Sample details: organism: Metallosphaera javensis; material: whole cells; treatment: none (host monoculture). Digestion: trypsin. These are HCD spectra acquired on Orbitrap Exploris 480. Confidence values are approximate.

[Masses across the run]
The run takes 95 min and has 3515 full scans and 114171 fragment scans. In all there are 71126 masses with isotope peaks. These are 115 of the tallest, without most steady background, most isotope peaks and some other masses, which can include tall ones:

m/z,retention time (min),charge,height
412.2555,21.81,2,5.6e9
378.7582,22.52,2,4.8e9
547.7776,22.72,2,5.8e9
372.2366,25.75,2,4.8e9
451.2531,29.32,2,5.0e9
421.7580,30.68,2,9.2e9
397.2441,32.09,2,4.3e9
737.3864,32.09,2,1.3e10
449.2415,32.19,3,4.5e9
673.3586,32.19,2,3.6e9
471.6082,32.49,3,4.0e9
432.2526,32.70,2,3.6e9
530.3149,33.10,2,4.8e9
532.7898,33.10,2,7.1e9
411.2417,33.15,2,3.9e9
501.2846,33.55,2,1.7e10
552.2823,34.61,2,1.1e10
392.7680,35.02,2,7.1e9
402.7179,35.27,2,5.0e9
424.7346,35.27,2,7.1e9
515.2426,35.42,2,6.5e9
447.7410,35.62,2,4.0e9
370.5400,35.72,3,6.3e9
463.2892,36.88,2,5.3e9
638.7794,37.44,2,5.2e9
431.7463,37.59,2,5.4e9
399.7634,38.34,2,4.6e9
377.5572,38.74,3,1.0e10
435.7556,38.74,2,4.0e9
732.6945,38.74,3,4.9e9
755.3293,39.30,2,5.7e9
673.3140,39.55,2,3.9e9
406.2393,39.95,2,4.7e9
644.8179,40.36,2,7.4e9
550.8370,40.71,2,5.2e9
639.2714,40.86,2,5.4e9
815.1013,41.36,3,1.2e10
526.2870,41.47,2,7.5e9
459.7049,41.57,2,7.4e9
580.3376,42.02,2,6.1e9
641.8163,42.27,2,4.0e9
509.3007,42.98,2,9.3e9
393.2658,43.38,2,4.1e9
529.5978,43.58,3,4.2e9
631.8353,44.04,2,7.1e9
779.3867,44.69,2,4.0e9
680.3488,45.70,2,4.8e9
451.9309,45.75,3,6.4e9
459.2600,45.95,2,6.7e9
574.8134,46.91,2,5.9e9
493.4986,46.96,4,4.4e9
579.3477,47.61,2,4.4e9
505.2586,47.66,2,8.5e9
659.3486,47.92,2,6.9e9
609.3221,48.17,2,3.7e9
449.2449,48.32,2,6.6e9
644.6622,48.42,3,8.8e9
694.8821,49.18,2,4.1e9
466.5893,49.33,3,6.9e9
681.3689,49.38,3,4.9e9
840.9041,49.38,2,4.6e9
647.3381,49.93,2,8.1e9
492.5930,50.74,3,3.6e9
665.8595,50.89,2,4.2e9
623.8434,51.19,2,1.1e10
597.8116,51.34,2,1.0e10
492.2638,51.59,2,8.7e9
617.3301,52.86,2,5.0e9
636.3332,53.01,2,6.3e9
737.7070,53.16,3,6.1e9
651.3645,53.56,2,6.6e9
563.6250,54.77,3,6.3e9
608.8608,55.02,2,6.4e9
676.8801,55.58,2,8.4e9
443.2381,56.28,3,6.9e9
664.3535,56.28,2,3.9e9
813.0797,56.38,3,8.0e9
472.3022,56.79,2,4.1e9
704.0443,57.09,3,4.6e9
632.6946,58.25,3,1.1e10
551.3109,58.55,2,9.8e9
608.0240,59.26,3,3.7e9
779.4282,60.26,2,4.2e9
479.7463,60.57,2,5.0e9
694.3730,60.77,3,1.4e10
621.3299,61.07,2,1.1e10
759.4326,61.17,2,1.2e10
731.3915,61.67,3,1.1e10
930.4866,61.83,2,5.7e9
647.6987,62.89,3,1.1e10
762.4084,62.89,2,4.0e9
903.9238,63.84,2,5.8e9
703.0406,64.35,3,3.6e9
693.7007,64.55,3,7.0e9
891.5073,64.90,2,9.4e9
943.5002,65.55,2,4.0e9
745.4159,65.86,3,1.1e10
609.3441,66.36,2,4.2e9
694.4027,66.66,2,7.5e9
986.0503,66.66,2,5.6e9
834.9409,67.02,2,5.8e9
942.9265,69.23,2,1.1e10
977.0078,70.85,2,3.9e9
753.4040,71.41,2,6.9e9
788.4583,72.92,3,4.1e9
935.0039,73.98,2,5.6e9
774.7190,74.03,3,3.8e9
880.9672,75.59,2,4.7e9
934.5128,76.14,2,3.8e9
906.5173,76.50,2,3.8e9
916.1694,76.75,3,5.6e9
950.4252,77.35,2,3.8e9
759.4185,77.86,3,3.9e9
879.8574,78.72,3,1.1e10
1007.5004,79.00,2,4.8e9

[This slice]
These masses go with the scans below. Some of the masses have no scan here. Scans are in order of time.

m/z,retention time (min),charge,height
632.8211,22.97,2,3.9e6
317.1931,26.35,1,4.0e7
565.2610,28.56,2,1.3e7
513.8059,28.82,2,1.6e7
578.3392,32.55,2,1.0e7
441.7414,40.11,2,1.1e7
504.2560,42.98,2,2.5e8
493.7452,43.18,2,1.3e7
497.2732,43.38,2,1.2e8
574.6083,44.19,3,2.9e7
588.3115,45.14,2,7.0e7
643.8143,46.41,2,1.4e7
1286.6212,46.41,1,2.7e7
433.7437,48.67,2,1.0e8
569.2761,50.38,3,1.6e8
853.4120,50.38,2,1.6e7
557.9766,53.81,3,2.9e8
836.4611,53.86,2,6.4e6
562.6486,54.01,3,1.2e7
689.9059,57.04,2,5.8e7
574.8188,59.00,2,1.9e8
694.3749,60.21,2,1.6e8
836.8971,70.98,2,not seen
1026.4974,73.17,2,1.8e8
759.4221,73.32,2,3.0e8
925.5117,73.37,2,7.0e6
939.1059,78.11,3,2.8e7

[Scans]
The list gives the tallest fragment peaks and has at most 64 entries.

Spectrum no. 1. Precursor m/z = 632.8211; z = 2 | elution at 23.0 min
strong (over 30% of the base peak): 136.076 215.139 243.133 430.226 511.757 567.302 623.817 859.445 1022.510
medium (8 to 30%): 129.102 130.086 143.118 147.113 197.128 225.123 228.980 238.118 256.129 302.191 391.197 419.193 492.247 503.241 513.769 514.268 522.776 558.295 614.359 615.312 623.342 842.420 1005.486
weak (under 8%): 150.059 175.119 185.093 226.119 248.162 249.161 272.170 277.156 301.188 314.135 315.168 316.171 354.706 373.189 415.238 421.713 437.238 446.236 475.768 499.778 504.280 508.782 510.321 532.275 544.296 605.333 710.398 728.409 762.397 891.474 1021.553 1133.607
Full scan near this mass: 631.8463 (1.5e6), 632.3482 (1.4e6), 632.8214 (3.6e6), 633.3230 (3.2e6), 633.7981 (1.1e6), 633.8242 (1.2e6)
Sequence: EIYPNRK[Methyl]EAM (prob. 0.65); alternatively EIYPNRKE[Methyl]AM (prob. 0.20)
Same sequence; the site is what is uncertain.
Explained peaks under the best match: immonium Y (136.076) | y(1) (150.059) | a(2) (215.139) | b(2)-H2O (225.123) | b(2) (243.133) | internal IY-CO (249.161) | internal IY (277.156) | y(6)-NH3^2 (373.189) | y(7)-NH3^2 (421.713) | y(7)^2 (430.226) | y(4) (492.247) | y(8)^2 (511.757) | b(8)-H2O^2 (513.769) | b(8)-NH3^2 (514.268) | b(8)^2 (522.776) | b(9)^2 (558.295) | precursor-H2O^2 (623.817) | internal PNRK[Methyl]EA (710.398) | y(6) (762.397) | y(7)-NH3 (842.420) | y(7) (859.445) | y(8)-NH3 (1005.486) | y(8) (1022.510)

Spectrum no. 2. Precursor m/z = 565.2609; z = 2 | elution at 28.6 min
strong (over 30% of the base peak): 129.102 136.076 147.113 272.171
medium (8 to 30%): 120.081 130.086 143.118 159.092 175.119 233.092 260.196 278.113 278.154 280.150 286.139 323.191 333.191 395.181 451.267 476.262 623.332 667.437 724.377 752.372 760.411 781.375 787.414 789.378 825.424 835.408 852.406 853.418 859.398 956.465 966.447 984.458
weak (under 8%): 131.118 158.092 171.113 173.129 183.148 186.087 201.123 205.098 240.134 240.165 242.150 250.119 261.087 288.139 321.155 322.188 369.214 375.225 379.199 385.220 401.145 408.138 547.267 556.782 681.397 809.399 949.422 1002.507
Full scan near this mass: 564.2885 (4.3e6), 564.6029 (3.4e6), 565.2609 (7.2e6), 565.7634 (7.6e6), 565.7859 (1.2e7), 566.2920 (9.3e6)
Sequence: YNANYEDLK (prob. 0.99)
Explained peaks: y(1)-H2O (129.102) | y(1)-NH3 (130.086) | immonium Y (136.076) | y(1) (147.113) | a(2) (250.119) | y(2) (260.196) | b(2)-NH3 (261.087) | b(2) (278.113) | a(3) (321.155) | y(3) (375.225) | internal YED (408.138) | y(6) (781.375) | y(7) (852.406) | y(8)-NH3 (949.422) | y(8) (966.447)
Apparently also in the isolation window: RGYVFETMK, charge 2, m/z 565.79; its peaks: y(2) (278.154) | y(3) (379.199) | b(4) (476.262) | b(5) (623.332) | b(6) (752.372) | b(7) (853.418) | b(8) (984.458)

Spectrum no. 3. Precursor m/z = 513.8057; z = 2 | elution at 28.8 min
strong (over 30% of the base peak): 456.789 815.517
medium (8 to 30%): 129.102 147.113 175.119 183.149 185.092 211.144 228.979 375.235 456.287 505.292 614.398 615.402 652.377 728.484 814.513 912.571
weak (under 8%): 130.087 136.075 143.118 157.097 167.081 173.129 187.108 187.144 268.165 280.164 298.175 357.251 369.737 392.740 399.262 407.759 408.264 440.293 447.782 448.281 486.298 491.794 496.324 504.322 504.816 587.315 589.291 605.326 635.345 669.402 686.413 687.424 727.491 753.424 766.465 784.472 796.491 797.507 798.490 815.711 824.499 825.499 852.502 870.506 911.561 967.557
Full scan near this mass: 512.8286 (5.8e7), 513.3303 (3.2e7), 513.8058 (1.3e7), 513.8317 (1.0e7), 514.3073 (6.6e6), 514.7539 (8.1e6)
Sequence: RGIIPDTVR (prob. 0.99)
Explained peaks: y(1) (175.119) | y(3) (375.235) | precursor-NH3^2 (505.292) | y(5) (587.315) | b(6)-NH3 (635.345) | b(6) (652.377) | b(7) (753.424) | a(8) (824.499) | b(8) (852.502) | y(8) (870.506)
Apparently also in the isolation window: LPSITRPIK, charge 2, m/z 512.83; its peaks: y(1) (147.113) | b(2) (211.144) | b(3) (298.175) | y(3) (357.251) | y(5) (614.398) | y(7) (814.513) | y(8) (911.561)

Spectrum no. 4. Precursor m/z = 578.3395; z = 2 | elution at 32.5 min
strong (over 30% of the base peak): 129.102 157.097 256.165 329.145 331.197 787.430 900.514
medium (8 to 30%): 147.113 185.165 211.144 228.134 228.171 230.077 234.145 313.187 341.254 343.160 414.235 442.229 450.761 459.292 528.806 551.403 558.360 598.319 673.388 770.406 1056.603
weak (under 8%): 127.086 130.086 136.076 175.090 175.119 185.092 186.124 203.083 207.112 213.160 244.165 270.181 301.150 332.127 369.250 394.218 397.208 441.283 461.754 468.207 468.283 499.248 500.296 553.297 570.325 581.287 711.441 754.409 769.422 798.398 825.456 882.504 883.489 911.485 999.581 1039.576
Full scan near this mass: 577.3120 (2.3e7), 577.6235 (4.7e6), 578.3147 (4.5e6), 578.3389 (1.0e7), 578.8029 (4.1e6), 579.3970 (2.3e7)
Sequence: VGVINDVKPSK (prob. 0.99)
Explained peaks: a(2) (129.102) | y(1)-NH3 (130.086) | y(1) (147.113) | b(2) (157.097) | internal PS (185.092) | internal VI-CO (185.165) | internal VI (213.160) | internal IN (228.134) | a(3) (228.171) | internal ND (230.077) | y(2) (234.145) | b(3) (256.165) | internal GVI (270.181) | y(3)-H2O (313.187) | internal NDV (329.145) | y(3) (331.197) | a(4) (341.254) | internal IND (343.160) | b(4) (369.250) | y(7)^2 (394.218) | y(4)-H2O (441.283) | internal VIND (442.229) | y(8)^2 (450.761) | y(4) (459.292) | y(9)^2 (500.296) | y(10)^2 (528.806) | y(5) (558.360) | a(6) (570.325) | b(6)-NH3 (581.287) | b(6) (598.319) | y(6) (673.388) | y(7)-H2O (769.422) | y(7)-NH3 (770.406) | y(7) (787.430) | y(8)-H2O (882.504) | y(8)-NH3 (883.489) | y(8) (900.514) | y(9) (999.581) | y(10)-NH3 (1039.576) | y(10) (1056.603)

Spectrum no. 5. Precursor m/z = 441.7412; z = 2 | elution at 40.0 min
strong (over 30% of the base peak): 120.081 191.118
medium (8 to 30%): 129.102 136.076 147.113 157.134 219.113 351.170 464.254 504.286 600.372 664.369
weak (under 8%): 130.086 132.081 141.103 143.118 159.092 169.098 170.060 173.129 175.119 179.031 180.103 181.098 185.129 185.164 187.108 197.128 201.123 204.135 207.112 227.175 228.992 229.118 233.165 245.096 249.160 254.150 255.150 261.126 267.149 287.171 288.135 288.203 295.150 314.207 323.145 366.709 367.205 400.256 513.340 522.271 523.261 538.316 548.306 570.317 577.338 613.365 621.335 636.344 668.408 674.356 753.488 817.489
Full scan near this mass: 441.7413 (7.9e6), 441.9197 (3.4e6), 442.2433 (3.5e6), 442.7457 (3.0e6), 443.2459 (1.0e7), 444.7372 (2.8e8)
Sequence: AFSLLM[Oxidation]GK (prob. 0.99)
Explained peaks: immonium F (120.081) | y(1)-H2O (129.102) | y(1)-NH3 (130.086) | y(1) (147.113) | internal SL-CO (173.129) | y(2)-NH3 (187.108) | a(2) (191.118) | internal SL (201.123) | y(2) (204.135) | b(2) (219.113) | internal LL (227.175) | internal LM[Oxidation] (261.126) | y(3)-CH4SO (287.171) | b(3)-H2O (288.135) | internal SLL (314.207) | y(3) (351.170) | y(4)-CH4SO (400.256) | y(4) (464.254) | y(5)-CH4SO (513.340) | y(5) (577.338) | y(6)-CH4SO (600.372) | y(6) (664.369)

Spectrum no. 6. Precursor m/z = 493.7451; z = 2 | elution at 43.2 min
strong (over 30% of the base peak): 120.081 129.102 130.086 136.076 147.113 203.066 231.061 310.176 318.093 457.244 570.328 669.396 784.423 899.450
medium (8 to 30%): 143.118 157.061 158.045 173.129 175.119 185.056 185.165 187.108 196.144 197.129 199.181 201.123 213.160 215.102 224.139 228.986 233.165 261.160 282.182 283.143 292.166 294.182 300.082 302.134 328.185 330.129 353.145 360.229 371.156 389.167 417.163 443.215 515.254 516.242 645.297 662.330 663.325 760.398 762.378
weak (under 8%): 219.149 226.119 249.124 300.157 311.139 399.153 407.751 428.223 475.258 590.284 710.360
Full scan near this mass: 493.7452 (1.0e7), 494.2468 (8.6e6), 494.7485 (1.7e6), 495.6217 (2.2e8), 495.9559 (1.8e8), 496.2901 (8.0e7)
Sequence: SDDVIFYK (prob. 0.99)
Explained peaks: immonium F (120.081) | y(1)-H2O (129.102) | y(1)-NH3 (130.086) | immonium Y (136.076) | y(1) (147.113) | b(2)-H2O (185.056) | internal VI-CO (185.165) | internal DV-CO (187.108) | b(2) (203.066) | internal VI (213.160) | internal DV (215.102) | internal DD (231.061) | internal IF-CO (233.165) | internal IF (261.160) | internal FY-CO (283.143) | y(2)-H2O (292.166) | b(3)-H2O (300.082) | y(2) (310.176) | internal FY (311.139) | b(3) (318.093) | internal DVI (328.185) | internal DDV (330.129) | internal VIF (360.229) | a(4) (389.167) | b(4)-H2O (399.153) | b(4) (417.163) | internal DDVI (443.215) | y(3) (457.244) | internal DVIF (475.258) | y(4) (570.328) | y(5) (669.396) | y(6) (784.423) | y(7) (899.450)

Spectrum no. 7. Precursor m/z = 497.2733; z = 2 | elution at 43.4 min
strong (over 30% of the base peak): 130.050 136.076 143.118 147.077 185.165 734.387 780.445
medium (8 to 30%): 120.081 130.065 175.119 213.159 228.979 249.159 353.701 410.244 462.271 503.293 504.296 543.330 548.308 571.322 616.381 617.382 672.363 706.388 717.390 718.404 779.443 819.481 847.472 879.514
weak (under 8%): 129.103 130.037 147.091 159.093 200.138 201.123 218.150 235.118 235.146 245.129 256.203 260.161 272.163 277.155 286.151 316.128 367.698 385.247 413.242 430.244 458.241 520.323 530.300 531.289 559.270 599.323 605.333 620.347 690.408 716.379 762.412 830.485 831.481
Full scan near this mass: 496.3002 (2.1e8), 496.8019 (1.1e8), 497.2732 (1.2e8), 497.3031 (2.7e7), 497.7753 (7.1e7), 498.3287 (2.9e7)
Sequence: YLK[Methyl]EWLQ (prob. 0.65); alternatively YLKE[Methyl]WLQ (prob. 0.20)
Same sequence; the site is what is uncertain.
Explained peaks under the best match: y(1)-NH3 (130.050) | immonium Y (136.076) | y(1) (147.077) | immonium W (159.093) | a(2) (249.159) | internal LK[Methyl] (256.203) | y(2) (260.161) | internal K[Methyl]E (272.163) | b(2) (277.155) | internal EW (316.128) | b(5)^2 (367.698) | internal LK[Methyl]E (385.247) | internal K[Methyl]EW (458.241) | b(4)-H2O (530.300) | b(4) (548.308) | internal LK[Methyl]EW (571.322) | a(5) (706.388) | b(5)-H2O (716.379) | y(5) (717.390) | b(5) (734.387) | a(6) (819.481) | y(6) (830.485) | y(6)+i (831.481) | b(6) (847.472)

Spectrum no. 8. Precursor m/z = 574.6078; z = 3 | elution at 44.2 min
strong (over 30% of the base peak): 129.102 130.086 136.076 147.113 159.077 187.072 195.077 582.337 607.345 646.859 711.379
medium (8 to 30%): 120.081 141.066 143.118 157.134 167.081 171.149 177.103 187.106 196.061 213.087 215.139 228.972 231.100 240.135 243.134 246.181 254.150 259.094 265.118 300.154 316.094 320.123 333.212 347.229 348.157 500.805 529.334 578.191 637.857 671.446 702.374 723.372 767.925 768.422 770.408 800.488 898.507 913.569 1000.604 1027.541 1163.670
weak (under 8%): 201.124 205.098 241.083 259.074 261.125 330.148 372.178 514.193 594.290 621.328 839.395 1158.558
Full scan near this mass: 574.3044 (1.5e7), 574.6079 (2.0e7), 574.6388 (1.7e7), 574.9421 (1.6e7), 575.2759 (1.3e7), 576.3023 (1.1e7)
Sequence: EM[Oxidation]GFN[Deamidated]VEKYPYSIK (prob. 0.90)
Explained peaks: immonium F (120.081) | y(1)-H2O (129.102) | y(1)-NH3 (130.086) | immonium Y (136.076) | y(1) (147.113) | b(2)-CH4SO (213.087) | b(2)-H2O (259.074) | b(3)-H2O (316.094) | internal GFN[Deamidated] (320.123) | internal PYS-H2O (330.148) | y(3) (347.229) | internal PYS (348.157) | b(5)-H2O (578.191) | y(5) (607.345) | y(10)^2 (621.328) | y(12)^2 (723.372) | y(6) (770.408) | y(7) (898.507) | y(8) (1027.541)

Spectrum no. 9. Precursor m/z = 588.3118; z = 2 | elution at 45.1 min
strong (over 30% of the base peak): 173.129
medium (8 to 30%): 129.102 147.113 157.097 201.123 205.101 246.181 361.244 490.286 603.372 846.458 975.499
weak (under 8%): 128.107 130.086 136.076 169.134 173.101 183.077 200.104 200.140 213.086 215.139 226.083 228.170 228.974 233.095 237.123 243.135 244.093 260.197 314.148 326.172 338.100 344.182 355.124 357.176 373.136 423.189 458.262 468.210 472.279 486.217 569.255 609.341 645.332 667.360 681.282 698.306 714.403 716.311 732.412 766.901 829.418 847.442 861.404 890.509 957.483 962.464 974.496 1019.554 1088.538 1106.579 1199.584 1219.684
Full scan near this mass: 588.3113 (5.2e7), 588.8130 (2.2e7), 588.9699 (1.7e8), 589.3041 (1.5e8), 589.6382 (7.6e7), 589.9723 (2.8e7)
Sequence: SIENEIETLK (prob. 0.99)
Explained peaks: y(1)-H2O (129.102) | y(1)-NH3 (130.086) | y(1) (147.113) | a(2) (173.129) | b(2) (201.123) | internal TL (215.139) | internal EN-H2O (226.083) | internal IE (243.135) | internal EN (244.093) | y(2) (260.197) | internal IET-H2O (326.172) | internal IET (344.182) | internal ENE-H2O (355.124) | internal IEN (357.176) | y(3) (361.244) | internal ENE (373.136) | y(4)-H2O (472.279) | internal IENE (486.217) | y(4) (490.286) | y(5) (603.372) | y(6)-H2O (714.403) | y(6) (732.412) | y(7) (846.458) | y(8)-H2O (957.483) | y(8) (975.499)

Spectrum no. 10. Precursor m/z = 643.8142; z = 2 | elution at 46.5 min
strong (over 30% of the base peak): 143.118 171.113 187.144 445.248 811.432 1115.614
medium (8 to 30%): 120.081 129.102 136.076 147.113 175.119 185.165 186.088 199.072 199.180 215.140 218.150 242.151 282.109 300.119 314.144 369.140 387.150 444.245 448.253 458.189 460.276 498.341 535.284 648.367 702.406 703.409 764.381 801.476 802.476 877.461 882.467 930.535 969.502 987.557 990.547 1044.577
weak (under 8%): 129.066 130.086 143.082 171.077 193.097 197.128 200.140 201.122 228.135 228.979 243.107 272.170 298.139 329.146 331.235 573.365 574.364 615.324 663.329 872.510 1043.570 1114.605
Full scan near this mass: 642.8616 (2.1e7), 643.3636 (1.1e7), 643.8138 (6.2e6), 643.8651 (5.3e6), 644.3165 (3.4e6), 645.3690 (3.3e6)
Sequence: [Acetyl]-SSTSAYISSVSR (prob. 0.99)
Explained peaks: immonium Y (136.076) | y(1) (175.119) | b(2)-H2O (199.072) | b(3)-H2O (300.119) | b(4)-H2O (387.150) | y(4) (448.253) | b(5)-H2O (458.189) | y(5) (535.284) | y(6) (648.367) | y(7) (811.432) | y(8) (882.467) | y(9) (969.502)
Apparently also in the isolation window: AVAGGGAVEIEIAK, charge 2, m/z 642.86; its peaks: y(1) (147.113) | b(2) (171.113) | y(2) (218.150) | b(3) (242.151) | y(3) (331.235) | y(4) (460.276) | y(5) (573.365) | y(6) (702.406) | y(7) (801.476) | y(8) (872.510) | y(11) (1043.570) | y(12) (1114.605)

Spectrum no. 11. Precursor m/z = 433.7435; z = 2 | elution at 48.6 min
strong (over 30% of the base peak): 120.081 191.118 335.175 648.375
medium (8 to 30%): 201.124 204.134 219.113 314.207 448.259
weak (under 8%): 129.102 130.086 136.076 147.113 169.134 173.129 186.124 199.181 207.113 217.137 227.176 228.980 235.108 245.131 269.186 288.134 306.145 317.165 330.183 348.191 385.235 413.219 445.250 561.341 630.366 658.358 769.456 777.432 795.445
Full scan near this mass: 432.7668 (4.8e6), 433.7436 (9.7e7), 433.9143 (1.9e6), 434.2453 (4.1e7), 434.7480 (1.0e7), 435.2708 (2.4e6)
Against scan 5, this peptide measures about 16.00 Da lighter. Recurring here: that scan's b(2), y(1) and y(2). Shifted by that mass: that scan's y(3) to 335.175, y(4) to 448.259, y(5) to 561.341, y(6) to 648.375.
Sequence: AFSLLMGK (prob. 0.99)
Explained peaks: immonium F (120.081) | y(1)-H2O (129.102) | y(1)-NH3 (130.086) | y(1) (147.113) | internal SL-CO (173.129) | y(2)-H2O (186.124) | a(2) (191.118) | internal LL-CO (199.181) | internal SL (201.124) | y(2) (204.134) | internal FS-CO (207.113) | internal LM-CO (217.137) | b(2) (219.113) | internal LL (227.176) | internal FS (235.108) | internal LM (245.131) | b(3)-H2O (288.134) | b(3) (306.145) | internal SLL (314.207) | y(3)-H2O (317.165) | internal FSL-H2O (330.183) | y(3) (335.175) | internal FSL (348.191) | internal SLLM (445.250) | y(4) (448.259) | y(5) (561.341) | y(6)-H2O (630.366) | y(6) (648.375) | y(7)-H2O (777.432) | y(7) (795.445)

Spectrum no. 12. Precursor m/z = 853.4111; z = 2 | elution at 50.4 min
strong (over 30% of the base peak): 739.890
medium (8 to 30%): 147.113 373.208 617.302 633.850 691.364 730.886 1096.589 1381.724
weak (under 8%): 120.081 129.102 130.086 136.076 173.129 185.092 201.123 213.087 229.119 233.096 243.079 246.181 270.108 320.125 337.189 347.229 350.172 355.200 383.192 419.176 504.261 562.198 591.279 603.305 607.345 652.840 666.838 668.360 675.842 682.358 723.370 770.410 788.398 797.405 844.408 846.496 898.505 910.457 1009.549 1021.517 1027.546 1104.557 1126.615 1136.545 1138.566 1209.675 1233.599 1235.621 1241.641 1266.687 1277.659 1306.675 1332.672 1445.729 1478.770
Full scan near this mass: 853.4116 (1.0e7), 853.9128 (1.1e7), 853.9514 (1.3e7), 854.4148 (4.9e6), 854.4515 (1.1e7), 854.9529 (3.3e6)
Relative to scan 8, this peptide measures about 15.99 Da lighter. Shared peaks include scan 8's y(1), y(3), y(5), y(6), y(7), y(8) and y(12)^2.
Sequence: EMGFN[Deamidated]VEKYPYSIK (prob. 0.99)
Explained peaks: immonium F (120.081) | y(1)-H2O (129.102) | y(1)-NH3 (130.086) | immonium Y (136.076) | y(1) (147.113) | a(2) (233.096) | b(2)-H2O (243.079) | y(3) (347.229) | b(5)-H2O (562.198) | y(5) (607.345) | y(12)^2 (723.370) | y(6) (770.410) | precursor-H2O^2 (844.408) | y(7) (898.505) | y(8) (1027.546) | y(9) (1126.615) | y(10) (1241.641) | y(12) (1445.729)

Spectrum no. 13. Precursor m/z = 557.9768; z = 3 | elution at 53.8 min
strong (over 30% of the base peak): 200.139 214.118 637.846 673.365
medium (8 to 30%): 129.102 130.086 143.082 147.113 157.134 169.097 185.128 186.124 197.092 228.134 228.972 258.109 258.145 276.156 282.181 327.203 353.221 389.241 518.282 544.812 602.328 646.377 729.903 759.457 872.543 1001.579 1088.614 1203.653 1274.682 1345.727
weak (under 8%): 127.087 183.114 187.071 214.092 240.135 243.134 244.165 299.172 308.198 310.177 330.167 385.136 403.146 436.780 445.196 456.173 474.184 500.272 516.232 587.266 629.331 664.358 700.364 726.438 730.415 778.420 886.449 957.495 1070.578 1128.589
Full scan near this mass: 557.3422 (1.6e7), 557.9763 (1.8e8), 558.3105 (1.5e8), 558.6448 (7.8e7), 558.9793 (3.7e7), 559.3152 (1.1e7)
Sequence: VNIAADSELIKEIEK (prob. 0.99)
Explained peaks: y(1)-H2O (129.102) | y(1)-NH3 (130.086) | internal AA (143.082) | y(1) (147.113) | internal IA-CO (157.134) | internal IA (185.128) | a(2) (186.124) | internal AD (187.071) | b(2)-NH3 (197.092) | internal NI-CO (200.139) | b(2) (214.118) | internal NI (228.134) | internal EL (243.134) | internal AAD (258.109) | y(2)-H2O (258.145) | y(2) (276.156) | internal NIA (299.172) | b(3)-NH3 (310.177) | b(3) (327.203) | internal SEL (330.167) | y(3) (389.241) | internal ADSE (403.146) | y(7)^2 (436.780) | internal DSEL (445.196) | y(4)-H2O (500.272) | y(4) (518.282) | y(9)^2 (544.812) | y(10)^2 (602.328) | y(11)-NH3^2 (629.331) | y(11)^2 (637.846) | y(5) (646.377) | y(12)-H2O^2 (664.358) | y(12)^2 (673.365) | y(13)^2 (729.903) | y(6) (759.457) | y(14)-NH3^2 (778.420) | y(7) (872.543) | y(8) (1001.579) | y(9) (1088.614) | y(10) (1203.653) | y(11) (1274.682) | y(12) (1345.727)

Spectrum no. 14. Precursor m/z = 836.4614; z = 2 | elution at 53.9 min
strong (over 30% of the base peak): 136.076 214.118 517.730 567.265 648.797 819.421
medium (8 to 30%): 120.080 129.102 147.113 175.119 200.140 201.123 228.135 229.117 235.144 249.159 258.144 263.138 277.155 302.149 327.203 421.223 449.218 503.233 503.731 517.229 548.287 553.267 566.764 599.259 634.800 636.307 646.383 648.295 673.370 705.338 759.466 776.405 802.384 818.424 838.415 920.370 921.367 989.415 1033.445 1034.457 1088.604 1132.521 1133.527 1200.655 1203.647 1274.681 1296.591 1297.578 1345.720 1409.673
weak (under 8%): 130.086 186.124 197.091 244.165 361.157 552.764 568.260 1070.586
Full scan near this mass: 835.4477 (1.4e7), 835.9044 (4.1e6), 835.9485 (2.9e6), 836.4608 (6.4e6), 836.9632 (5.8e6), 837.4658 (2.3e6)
Same neutral mass as scan 13, at another charge and at about the same time. Recurring here: scan 13's b(3), y(1), y(5), y(6), y(10), y(11), y(12) and y(12)^2.
Sequence: VNIAADSELIKEIEK (prob. 0.99)
Explained peaks: y(1)-H2O (129.102) | y(1)-NH3 (130.086) | y(1) (147.113) | a(2) (186.124) | b(2)-NH3 (197.091) | b(2) (214.118) | y(2)-H2O (258.144) | b(3) (327.203) | y(5) (646.383) | y(12)^2 (673.370) | y(6) (759.466) | y(10) (1203.647) | y(11) (1274.681) | y(12) (1345.720)

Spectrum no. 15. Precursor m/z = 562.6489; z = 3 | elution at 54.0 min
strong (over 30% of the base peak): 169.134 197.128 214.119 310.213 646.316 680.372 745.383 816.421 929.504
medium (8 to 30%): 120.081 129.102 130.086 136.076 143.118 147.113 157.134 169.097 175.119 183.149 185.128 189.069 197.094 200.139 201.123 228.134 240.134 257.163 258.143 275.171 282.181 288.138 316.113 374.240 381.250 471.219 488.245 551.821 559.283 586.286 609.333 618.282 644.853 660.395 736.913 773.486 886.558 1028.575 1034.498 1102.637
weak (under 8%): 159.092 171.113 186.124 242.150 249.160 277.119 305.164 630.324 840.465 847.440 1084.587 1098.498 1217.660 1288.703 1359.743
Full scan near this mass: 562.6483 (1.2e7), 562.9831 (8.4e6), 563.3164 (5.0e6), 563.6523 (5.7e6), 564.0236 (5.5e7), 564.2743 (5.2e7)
Compared with scan 13, this peptide measures about 14.02 Da heavier. Recurring here: scan 13's b(2) and y(1). Moved by the same mass, divided by the ion's charge: that scan's y(5) to 660.395, y(7) to 886.558, y(9) to 1102.637, y(9)^2 to 551.821, y(10) to 1217.660.
Sequence: VNIAADSELIK[Methyl]EIEK (prob. 0.65); alternatively VNIAADSELIKE[Methyl]IEK (prob. 0.20)
Same sequence; the site is what is uncertain.
Explained peaks under the best match: y(1)-H2O (129.102) | y(1)-NH3 (130.086) | y(1) (147.113) | a(2) (186.124) | b(2)-NH3 (197.094) | b(2) (214.119) | y(2)-H2O (258.143) | y(9)^2 (551.821) | y(10)^2 (609.333) | y(11)^2 (644.853) | y(5) (660.395) | y(12)^2 (680.372) | y(13)^2 (736.913) | y(7) (886.558) | y(9) (1102.637) | y(10) (1217.660) | y(11) (1288.703) | y(12) (1359.743)

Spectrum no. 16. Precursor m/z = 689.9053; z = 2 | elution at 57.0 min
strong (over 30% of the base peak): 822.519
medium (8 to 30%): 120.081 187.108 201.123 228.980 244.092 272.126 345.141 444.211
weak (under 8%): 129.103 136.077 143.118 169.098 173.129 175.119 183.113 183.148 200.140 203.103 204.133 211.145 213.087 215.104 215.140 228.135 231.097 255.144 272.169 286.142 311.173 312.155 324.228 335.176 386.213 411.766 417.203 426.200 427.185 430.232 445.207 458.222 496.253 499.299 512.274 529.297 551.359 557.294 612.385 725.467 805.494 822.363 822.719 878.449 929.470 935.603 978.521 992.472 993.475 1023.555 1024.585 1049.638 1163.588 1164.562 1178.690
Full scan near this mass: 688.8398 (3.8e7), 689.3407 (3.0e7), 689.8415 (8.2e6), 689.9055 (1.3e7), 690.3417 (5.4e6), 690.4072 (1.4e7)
Sequence: no reliable match

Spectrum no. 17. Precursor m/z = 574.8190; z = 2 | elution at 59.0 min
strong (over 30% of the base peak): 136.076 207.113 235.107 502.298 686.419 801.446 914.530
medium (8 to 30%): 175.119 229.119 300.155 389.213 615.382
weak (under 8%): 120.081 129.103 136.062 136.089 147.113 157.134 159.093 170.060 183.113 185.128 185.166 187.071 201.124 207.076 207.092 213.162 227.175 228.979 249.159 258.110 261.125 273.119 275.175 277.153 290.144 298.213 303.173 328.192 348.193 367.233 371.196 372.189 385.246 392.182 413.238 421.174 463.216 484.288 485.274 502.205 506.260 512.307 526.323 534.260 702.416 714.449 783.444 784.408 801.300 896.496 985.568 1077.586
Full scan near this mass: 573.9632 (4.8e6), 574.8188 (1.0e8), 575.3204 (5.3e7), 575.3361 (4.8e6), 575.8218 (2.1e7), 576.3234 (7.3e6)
Sequence: AYLN[Deamidated]AILVDR (prob. 0.99)
Explained peaks: immonium Y (136.076) | internal AI-CO (157.134) | y(1) (175.119) | internal AI (185.128) | internal LV-CO (185.166) | internal N[Deamidated]A (187.071) | internal LN[Deamidated]-CO (201.124) | a(2) (207.113) | internal LV (213.162) | internal IL (227.175) | internal LN[Deamidated] (229.119) | b(2) (235.107) | internal YL-CO (249.159) | y(2)-NH3 (273.119) | internal YL (277.153) | y(2) (290.144) | internal AIL (298.213) | internal LN[Deamidated]A (300.155) | b(3) (348.193) | y(3)-NH3 (372.189) | y(3) (389.213) | internal YLN[Deamidated] (392.182) | internal LN[Deamidated]AI (413.238) | b(4) (463.216) | y(4)-H2O (484.288) | y(4)-NH3 (485.274) | y(4) (502.298) | a(5) (506.260) | b(5) (534.260) | y(5) (615.382) | y(6) (686.419) | y(7)-H2O (783.444) | y(7) (801.446) | y(8) (914.530) | y(9) (1077.586)

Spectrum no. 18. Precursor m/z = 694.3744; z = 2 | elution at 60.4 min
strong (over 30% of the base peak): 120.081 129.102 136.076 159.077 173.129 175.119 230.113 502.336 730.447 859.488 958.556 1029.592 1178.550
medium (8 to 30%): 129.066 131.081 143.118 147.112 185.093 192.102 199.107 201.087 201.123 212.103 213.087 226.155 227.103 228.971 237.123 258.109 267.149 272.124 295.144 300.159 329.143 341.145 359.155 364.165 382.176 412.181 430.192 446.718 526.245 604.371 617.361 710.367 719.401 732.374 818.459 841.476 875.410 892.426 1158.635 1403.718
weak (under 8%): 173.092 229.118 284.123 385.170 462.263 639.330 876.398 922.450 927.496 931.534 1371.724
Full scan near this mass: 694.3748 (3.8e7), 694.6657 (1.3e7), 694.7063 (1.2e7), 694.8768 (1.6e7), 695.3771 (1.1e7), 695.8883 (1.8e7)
Sequence: no peptide assigned

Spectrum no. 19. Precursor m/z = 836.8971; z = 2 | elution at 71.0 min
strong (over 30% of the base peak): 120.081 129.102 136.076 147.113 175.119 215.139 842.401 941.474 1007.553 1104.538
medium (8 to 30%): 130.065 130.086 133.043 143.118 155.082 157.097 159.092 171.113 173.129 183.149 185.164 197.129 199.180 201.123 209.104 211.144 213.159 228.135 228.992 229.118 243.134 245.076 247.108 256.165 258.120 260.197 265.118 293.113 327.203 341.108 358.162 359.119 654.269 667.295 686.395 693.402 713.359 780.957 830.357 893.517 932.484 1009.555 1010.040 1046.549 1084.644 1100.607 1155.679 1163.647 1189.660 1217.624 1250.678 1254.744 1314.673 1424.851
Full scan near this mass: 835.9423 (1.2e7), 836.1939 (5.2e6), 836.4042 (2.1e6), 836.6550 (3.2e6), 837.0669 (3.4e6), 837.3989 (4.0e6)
Sequence: EDNPLYVEYFIDR (prob. 0.99)
Explained peaks: immonium F (120.081) | immonium Y (136.076) | y(1) (175.119) | b(2) (245.076) | b(3)-H2O (341.108) | b(3) (359.119) | y(5) (713.359) | y(6) (842.401) | y(7) (941.474) | y(8) (1104.538) | y(9) (1217.624) | y(10) (1314.673)

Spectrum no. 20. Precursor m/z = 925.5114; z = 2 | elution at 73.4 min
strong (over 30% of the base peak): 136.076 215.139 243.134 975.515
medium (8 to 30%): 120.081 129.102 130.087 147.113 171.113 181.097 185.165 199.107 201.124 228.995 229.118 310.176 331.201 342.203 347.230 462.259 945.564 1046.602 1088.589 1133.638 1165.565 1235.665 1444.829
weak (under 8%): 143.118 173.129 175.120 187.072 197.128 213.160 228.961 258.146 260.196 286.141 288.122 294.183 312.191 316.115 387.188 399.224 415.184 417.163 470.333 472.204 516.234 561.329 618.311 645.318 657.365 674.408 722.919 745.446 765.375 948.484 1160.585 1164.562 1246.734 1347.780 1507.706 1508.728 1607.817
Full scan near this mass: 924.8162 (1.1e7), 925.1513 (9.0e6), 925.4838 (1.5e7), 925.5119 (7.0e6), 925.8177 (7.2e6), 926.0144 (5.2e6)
Sequence: EIYPTLSTSLALVN[Deamidated]SLK (prob. 0.99)
Explained peaks: y(1)-H2O (129.102) | y(1)-NH3 (130.087) | immonium Y (136.076) | y(1) (147.113) | internal PT-CO (171.113) | internal LS-CO (173.129) | internal PT-H2O (181.097) | internal LV-CO (185.165) | internal PT (199.107) | internal LS (201.124) | internal LV (213.160) | a(2) (215.139) | b(2) (243.134) | y(2) (260.196) | internal PTL-H2O (294.183) | internal PTL (312.191) | y(3) (347.230) | internal PTLS (399.224) | y(4) (462.259) | y(5) (561.329) | y(6) (674.408) | y(14)^2 (722.919) | y(7) (745.446) | y(9) (945.564) | y(10) (1046.602) | y(11) (1133.638) | y(12) (1246.734) | y(13) (1347.780) | y(14) (1444.829)

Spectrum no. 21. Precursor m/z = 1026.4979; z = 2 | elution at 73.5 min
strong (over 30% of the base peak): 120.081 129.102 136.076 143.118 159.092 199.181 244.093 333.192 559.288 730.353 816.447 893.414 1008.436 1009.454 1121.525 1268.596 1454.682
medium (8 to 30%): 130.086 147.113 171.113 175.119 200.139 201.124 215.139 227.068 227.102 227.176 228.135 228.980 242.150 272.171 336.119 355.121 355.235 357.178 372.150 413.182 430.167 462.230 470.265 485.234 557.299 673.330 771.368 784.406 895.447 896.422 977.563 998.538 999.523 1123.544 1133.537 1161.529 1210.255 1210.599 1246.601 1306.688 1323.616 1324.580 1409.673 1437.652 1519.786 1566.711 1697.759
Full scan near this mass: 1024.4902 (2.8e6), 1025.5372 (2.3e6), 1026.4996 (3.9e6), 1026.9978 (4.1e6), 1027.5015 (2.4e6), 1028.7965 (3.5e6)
Sequence: ILQDQWFLDYGNPEWK (prob. 0.99)
Explained peaks: immonium F (120.081) | y(1)-H2O (129.102) | y(1)-NH3 (130.086) | immonium Y (136.076) | y(1) (147.113) | immonium W (159.092) | a(2) (199.181) | internal PE (227.102) | b(2) (227.176) | internal LQ (242.150) | internal QD (244.093) | y(2) (333.192) | internal DYG (336.119) | b(3) (355.235) | internal LQD (357.178) | internal QDQ (372.150) | internal PEW (413.182) | y(3) (462.230) | b(4) (470.265) | internal LQDQ (485.234) | y(4) (559.288) | y(5) (673.330) | y(6) (730.353) | b(6) (784.406) | y(7) (893.414) | y(8) (1008.436) | y(9) (1121.525) | y(10) (1268.596) | y(11)-NH3 (1437.652) | y(11) (1454.682) | y(13) (1697.759)

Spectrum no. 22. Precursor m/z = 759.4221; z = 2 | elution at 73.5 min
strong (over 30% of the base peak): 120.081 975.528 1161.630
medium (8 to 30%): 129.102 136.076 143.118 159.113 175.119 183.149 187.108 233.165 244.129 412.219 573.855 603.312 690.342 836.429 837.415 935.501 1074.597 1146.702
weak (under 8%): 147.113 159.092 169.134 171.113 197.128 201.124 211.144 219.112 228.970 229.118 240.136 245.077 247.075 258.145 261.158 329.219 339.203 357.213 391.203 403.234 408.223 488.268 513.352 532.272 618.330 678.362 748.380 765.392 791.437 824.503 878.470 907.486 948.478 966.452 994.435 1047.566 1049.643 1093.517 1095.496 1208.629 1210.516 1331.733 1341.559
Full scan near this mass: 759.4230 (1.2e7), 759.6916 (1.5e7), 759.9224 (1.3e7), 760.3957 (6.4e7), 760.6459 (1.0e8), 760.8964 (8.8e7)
Sequence: VSEKVKAIEMIDR (prob. 0.40)
Explained peaks: a(2) (159.113) | y(1) (175.119) | b(2) (187.108) | internal EKV-H2O (339.203) | internal EKV (357.213) | y(3) (403.234) | y(8)^2 (488.268) | y(8) (975.528) | y(9) (1074.597) | y(11) (1331.733)
Apparently also in the isolation window: KFNEVFAVMDEEFSAELDR, charge 3, m/z 759.36; its peaks: y(4) (532.272) | y(5) (603.312) | y(6) (690.342) | b(6) (765.392) | b(7) (836.429) | y(7) (837.415) | b(8) (935.501) | y(8) (966.452) | y(9) (1095.496) | y(10) (1210.516) | y(11) (1341.559)

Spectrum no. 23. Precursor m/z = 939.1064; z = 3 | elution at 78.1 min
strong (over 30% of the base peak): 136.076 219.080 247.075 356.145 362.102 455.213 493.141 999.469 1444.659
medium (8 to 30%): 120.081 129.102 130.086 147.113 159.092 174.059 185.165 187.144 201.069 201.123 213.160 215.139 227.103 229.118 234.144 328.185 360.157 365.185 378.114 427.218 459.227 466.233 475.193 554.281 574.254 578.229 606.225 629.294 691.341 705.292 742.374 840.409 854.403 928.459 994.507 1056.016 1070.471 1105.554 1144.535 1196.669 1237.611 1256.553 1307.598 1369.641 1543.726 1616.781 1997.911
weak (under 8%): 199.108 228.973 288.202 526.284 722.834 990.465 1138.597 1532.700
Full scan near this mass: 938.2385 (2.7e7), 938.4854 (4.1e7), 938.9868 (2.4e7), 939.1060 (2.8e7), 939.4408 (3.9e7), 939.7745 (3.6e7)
Sequence: MDMDIVIPEEVVHYSEWLYTMSK (prob. 0.99)
Explained peaks: y(1)-H2O (129.102) | y(1)-NH3 (130.086) | immonium Y (136.076) | y(1) (147.113) | immonium W (159.092) | internal IV-CO (185.165) | internal PE-CO (199.108) | internal DI-CO (201.123) | internal IV (213.160) | a(2) (219.080) | internal PE (227.103) | internal DI (229.118) | y(2) (234.144) | b(2) (247.075) | internal DIV (328.185) | internal PEE (356.145) | internal MDI (360.157) | internal DMD (362.102) | y(3) (365.185) | b(3) (378.114) | internal PEEV (455.213) | internal MDIV (459.227) | y(4) (466.233) | b(4) (493.141) | internal PEEVV (554.281) | a(5) (578.229) | b(5) (606.225) | y(5) (629.294) | internal PEEVVH (691.341) | b(6) (705.292) | y(11)^2 (722.834) | y(6) (742.374) | y(7) (928.459) | y(16)-H2O^2 (990.465) | y(16)^2 (999.469) | y(17)^2 (1056.016) | y(18)^2 (1105.554) | y(9) (1144.535) | y(10) (1307.598) | y(11) (1444.659) | y(12) (1543.726) | y(16) (1997.911)

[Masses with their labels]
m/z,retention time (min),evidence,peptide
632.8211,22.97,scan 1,EIYPNRK[Methyl]EAM (site uncertain)
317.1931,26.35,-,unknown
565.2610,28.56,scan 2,YNANYEDLK
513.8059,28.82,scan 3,RGIIPDTVR
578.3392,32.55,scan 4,VGVINDVKPSK
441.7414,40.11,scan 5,AFSLLM[Oxidation]GK
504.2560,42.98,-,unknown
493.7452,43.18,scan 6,SDDVIFYK
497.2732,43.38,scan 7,YLK[Methyl]EWLQ (site uncertain)
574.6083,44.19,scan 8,EM[Oxidation]GFN[Deamidated]VEKYPYSIK
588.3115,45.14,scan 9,SIENEIETLK
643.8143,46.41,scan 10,[Acetyl]-SSTSAYISSVSR
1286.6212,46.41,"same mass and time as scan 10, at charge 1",[Acetyl]-SSTSAYISSVSR
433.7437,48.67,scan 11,AFSLLMGK
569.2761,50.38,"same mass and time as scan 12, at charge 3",EMGFN[Deamidated]VEKYPYSIK
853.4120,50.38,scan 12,EMGFN[Deamidated]VEKYPYSIK
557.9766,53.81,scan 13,VNIAADSELIKEIEK
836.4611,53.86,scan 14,VNIAADSELIKEIEK
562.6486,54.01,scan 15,VNIAADSELIK[Methyl]EIEK (site uncertain)
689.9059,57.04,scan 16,unknown
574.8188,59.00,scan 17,AYLN[Deamidated]AILVDR
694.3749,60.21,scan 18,unknown
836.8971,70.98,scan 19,EDNPLYVEYFIDR
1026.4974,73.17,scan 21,ILQDQWFLDYGNPEWK
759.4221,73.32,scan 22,VSEKVKAIEMIDR (only a guess)
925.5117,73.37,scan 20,EIYPTLSTSLALVN[Deamidated]SLK
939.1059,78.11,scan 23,MDMDIVIPEEVVHYSEWLYTMSK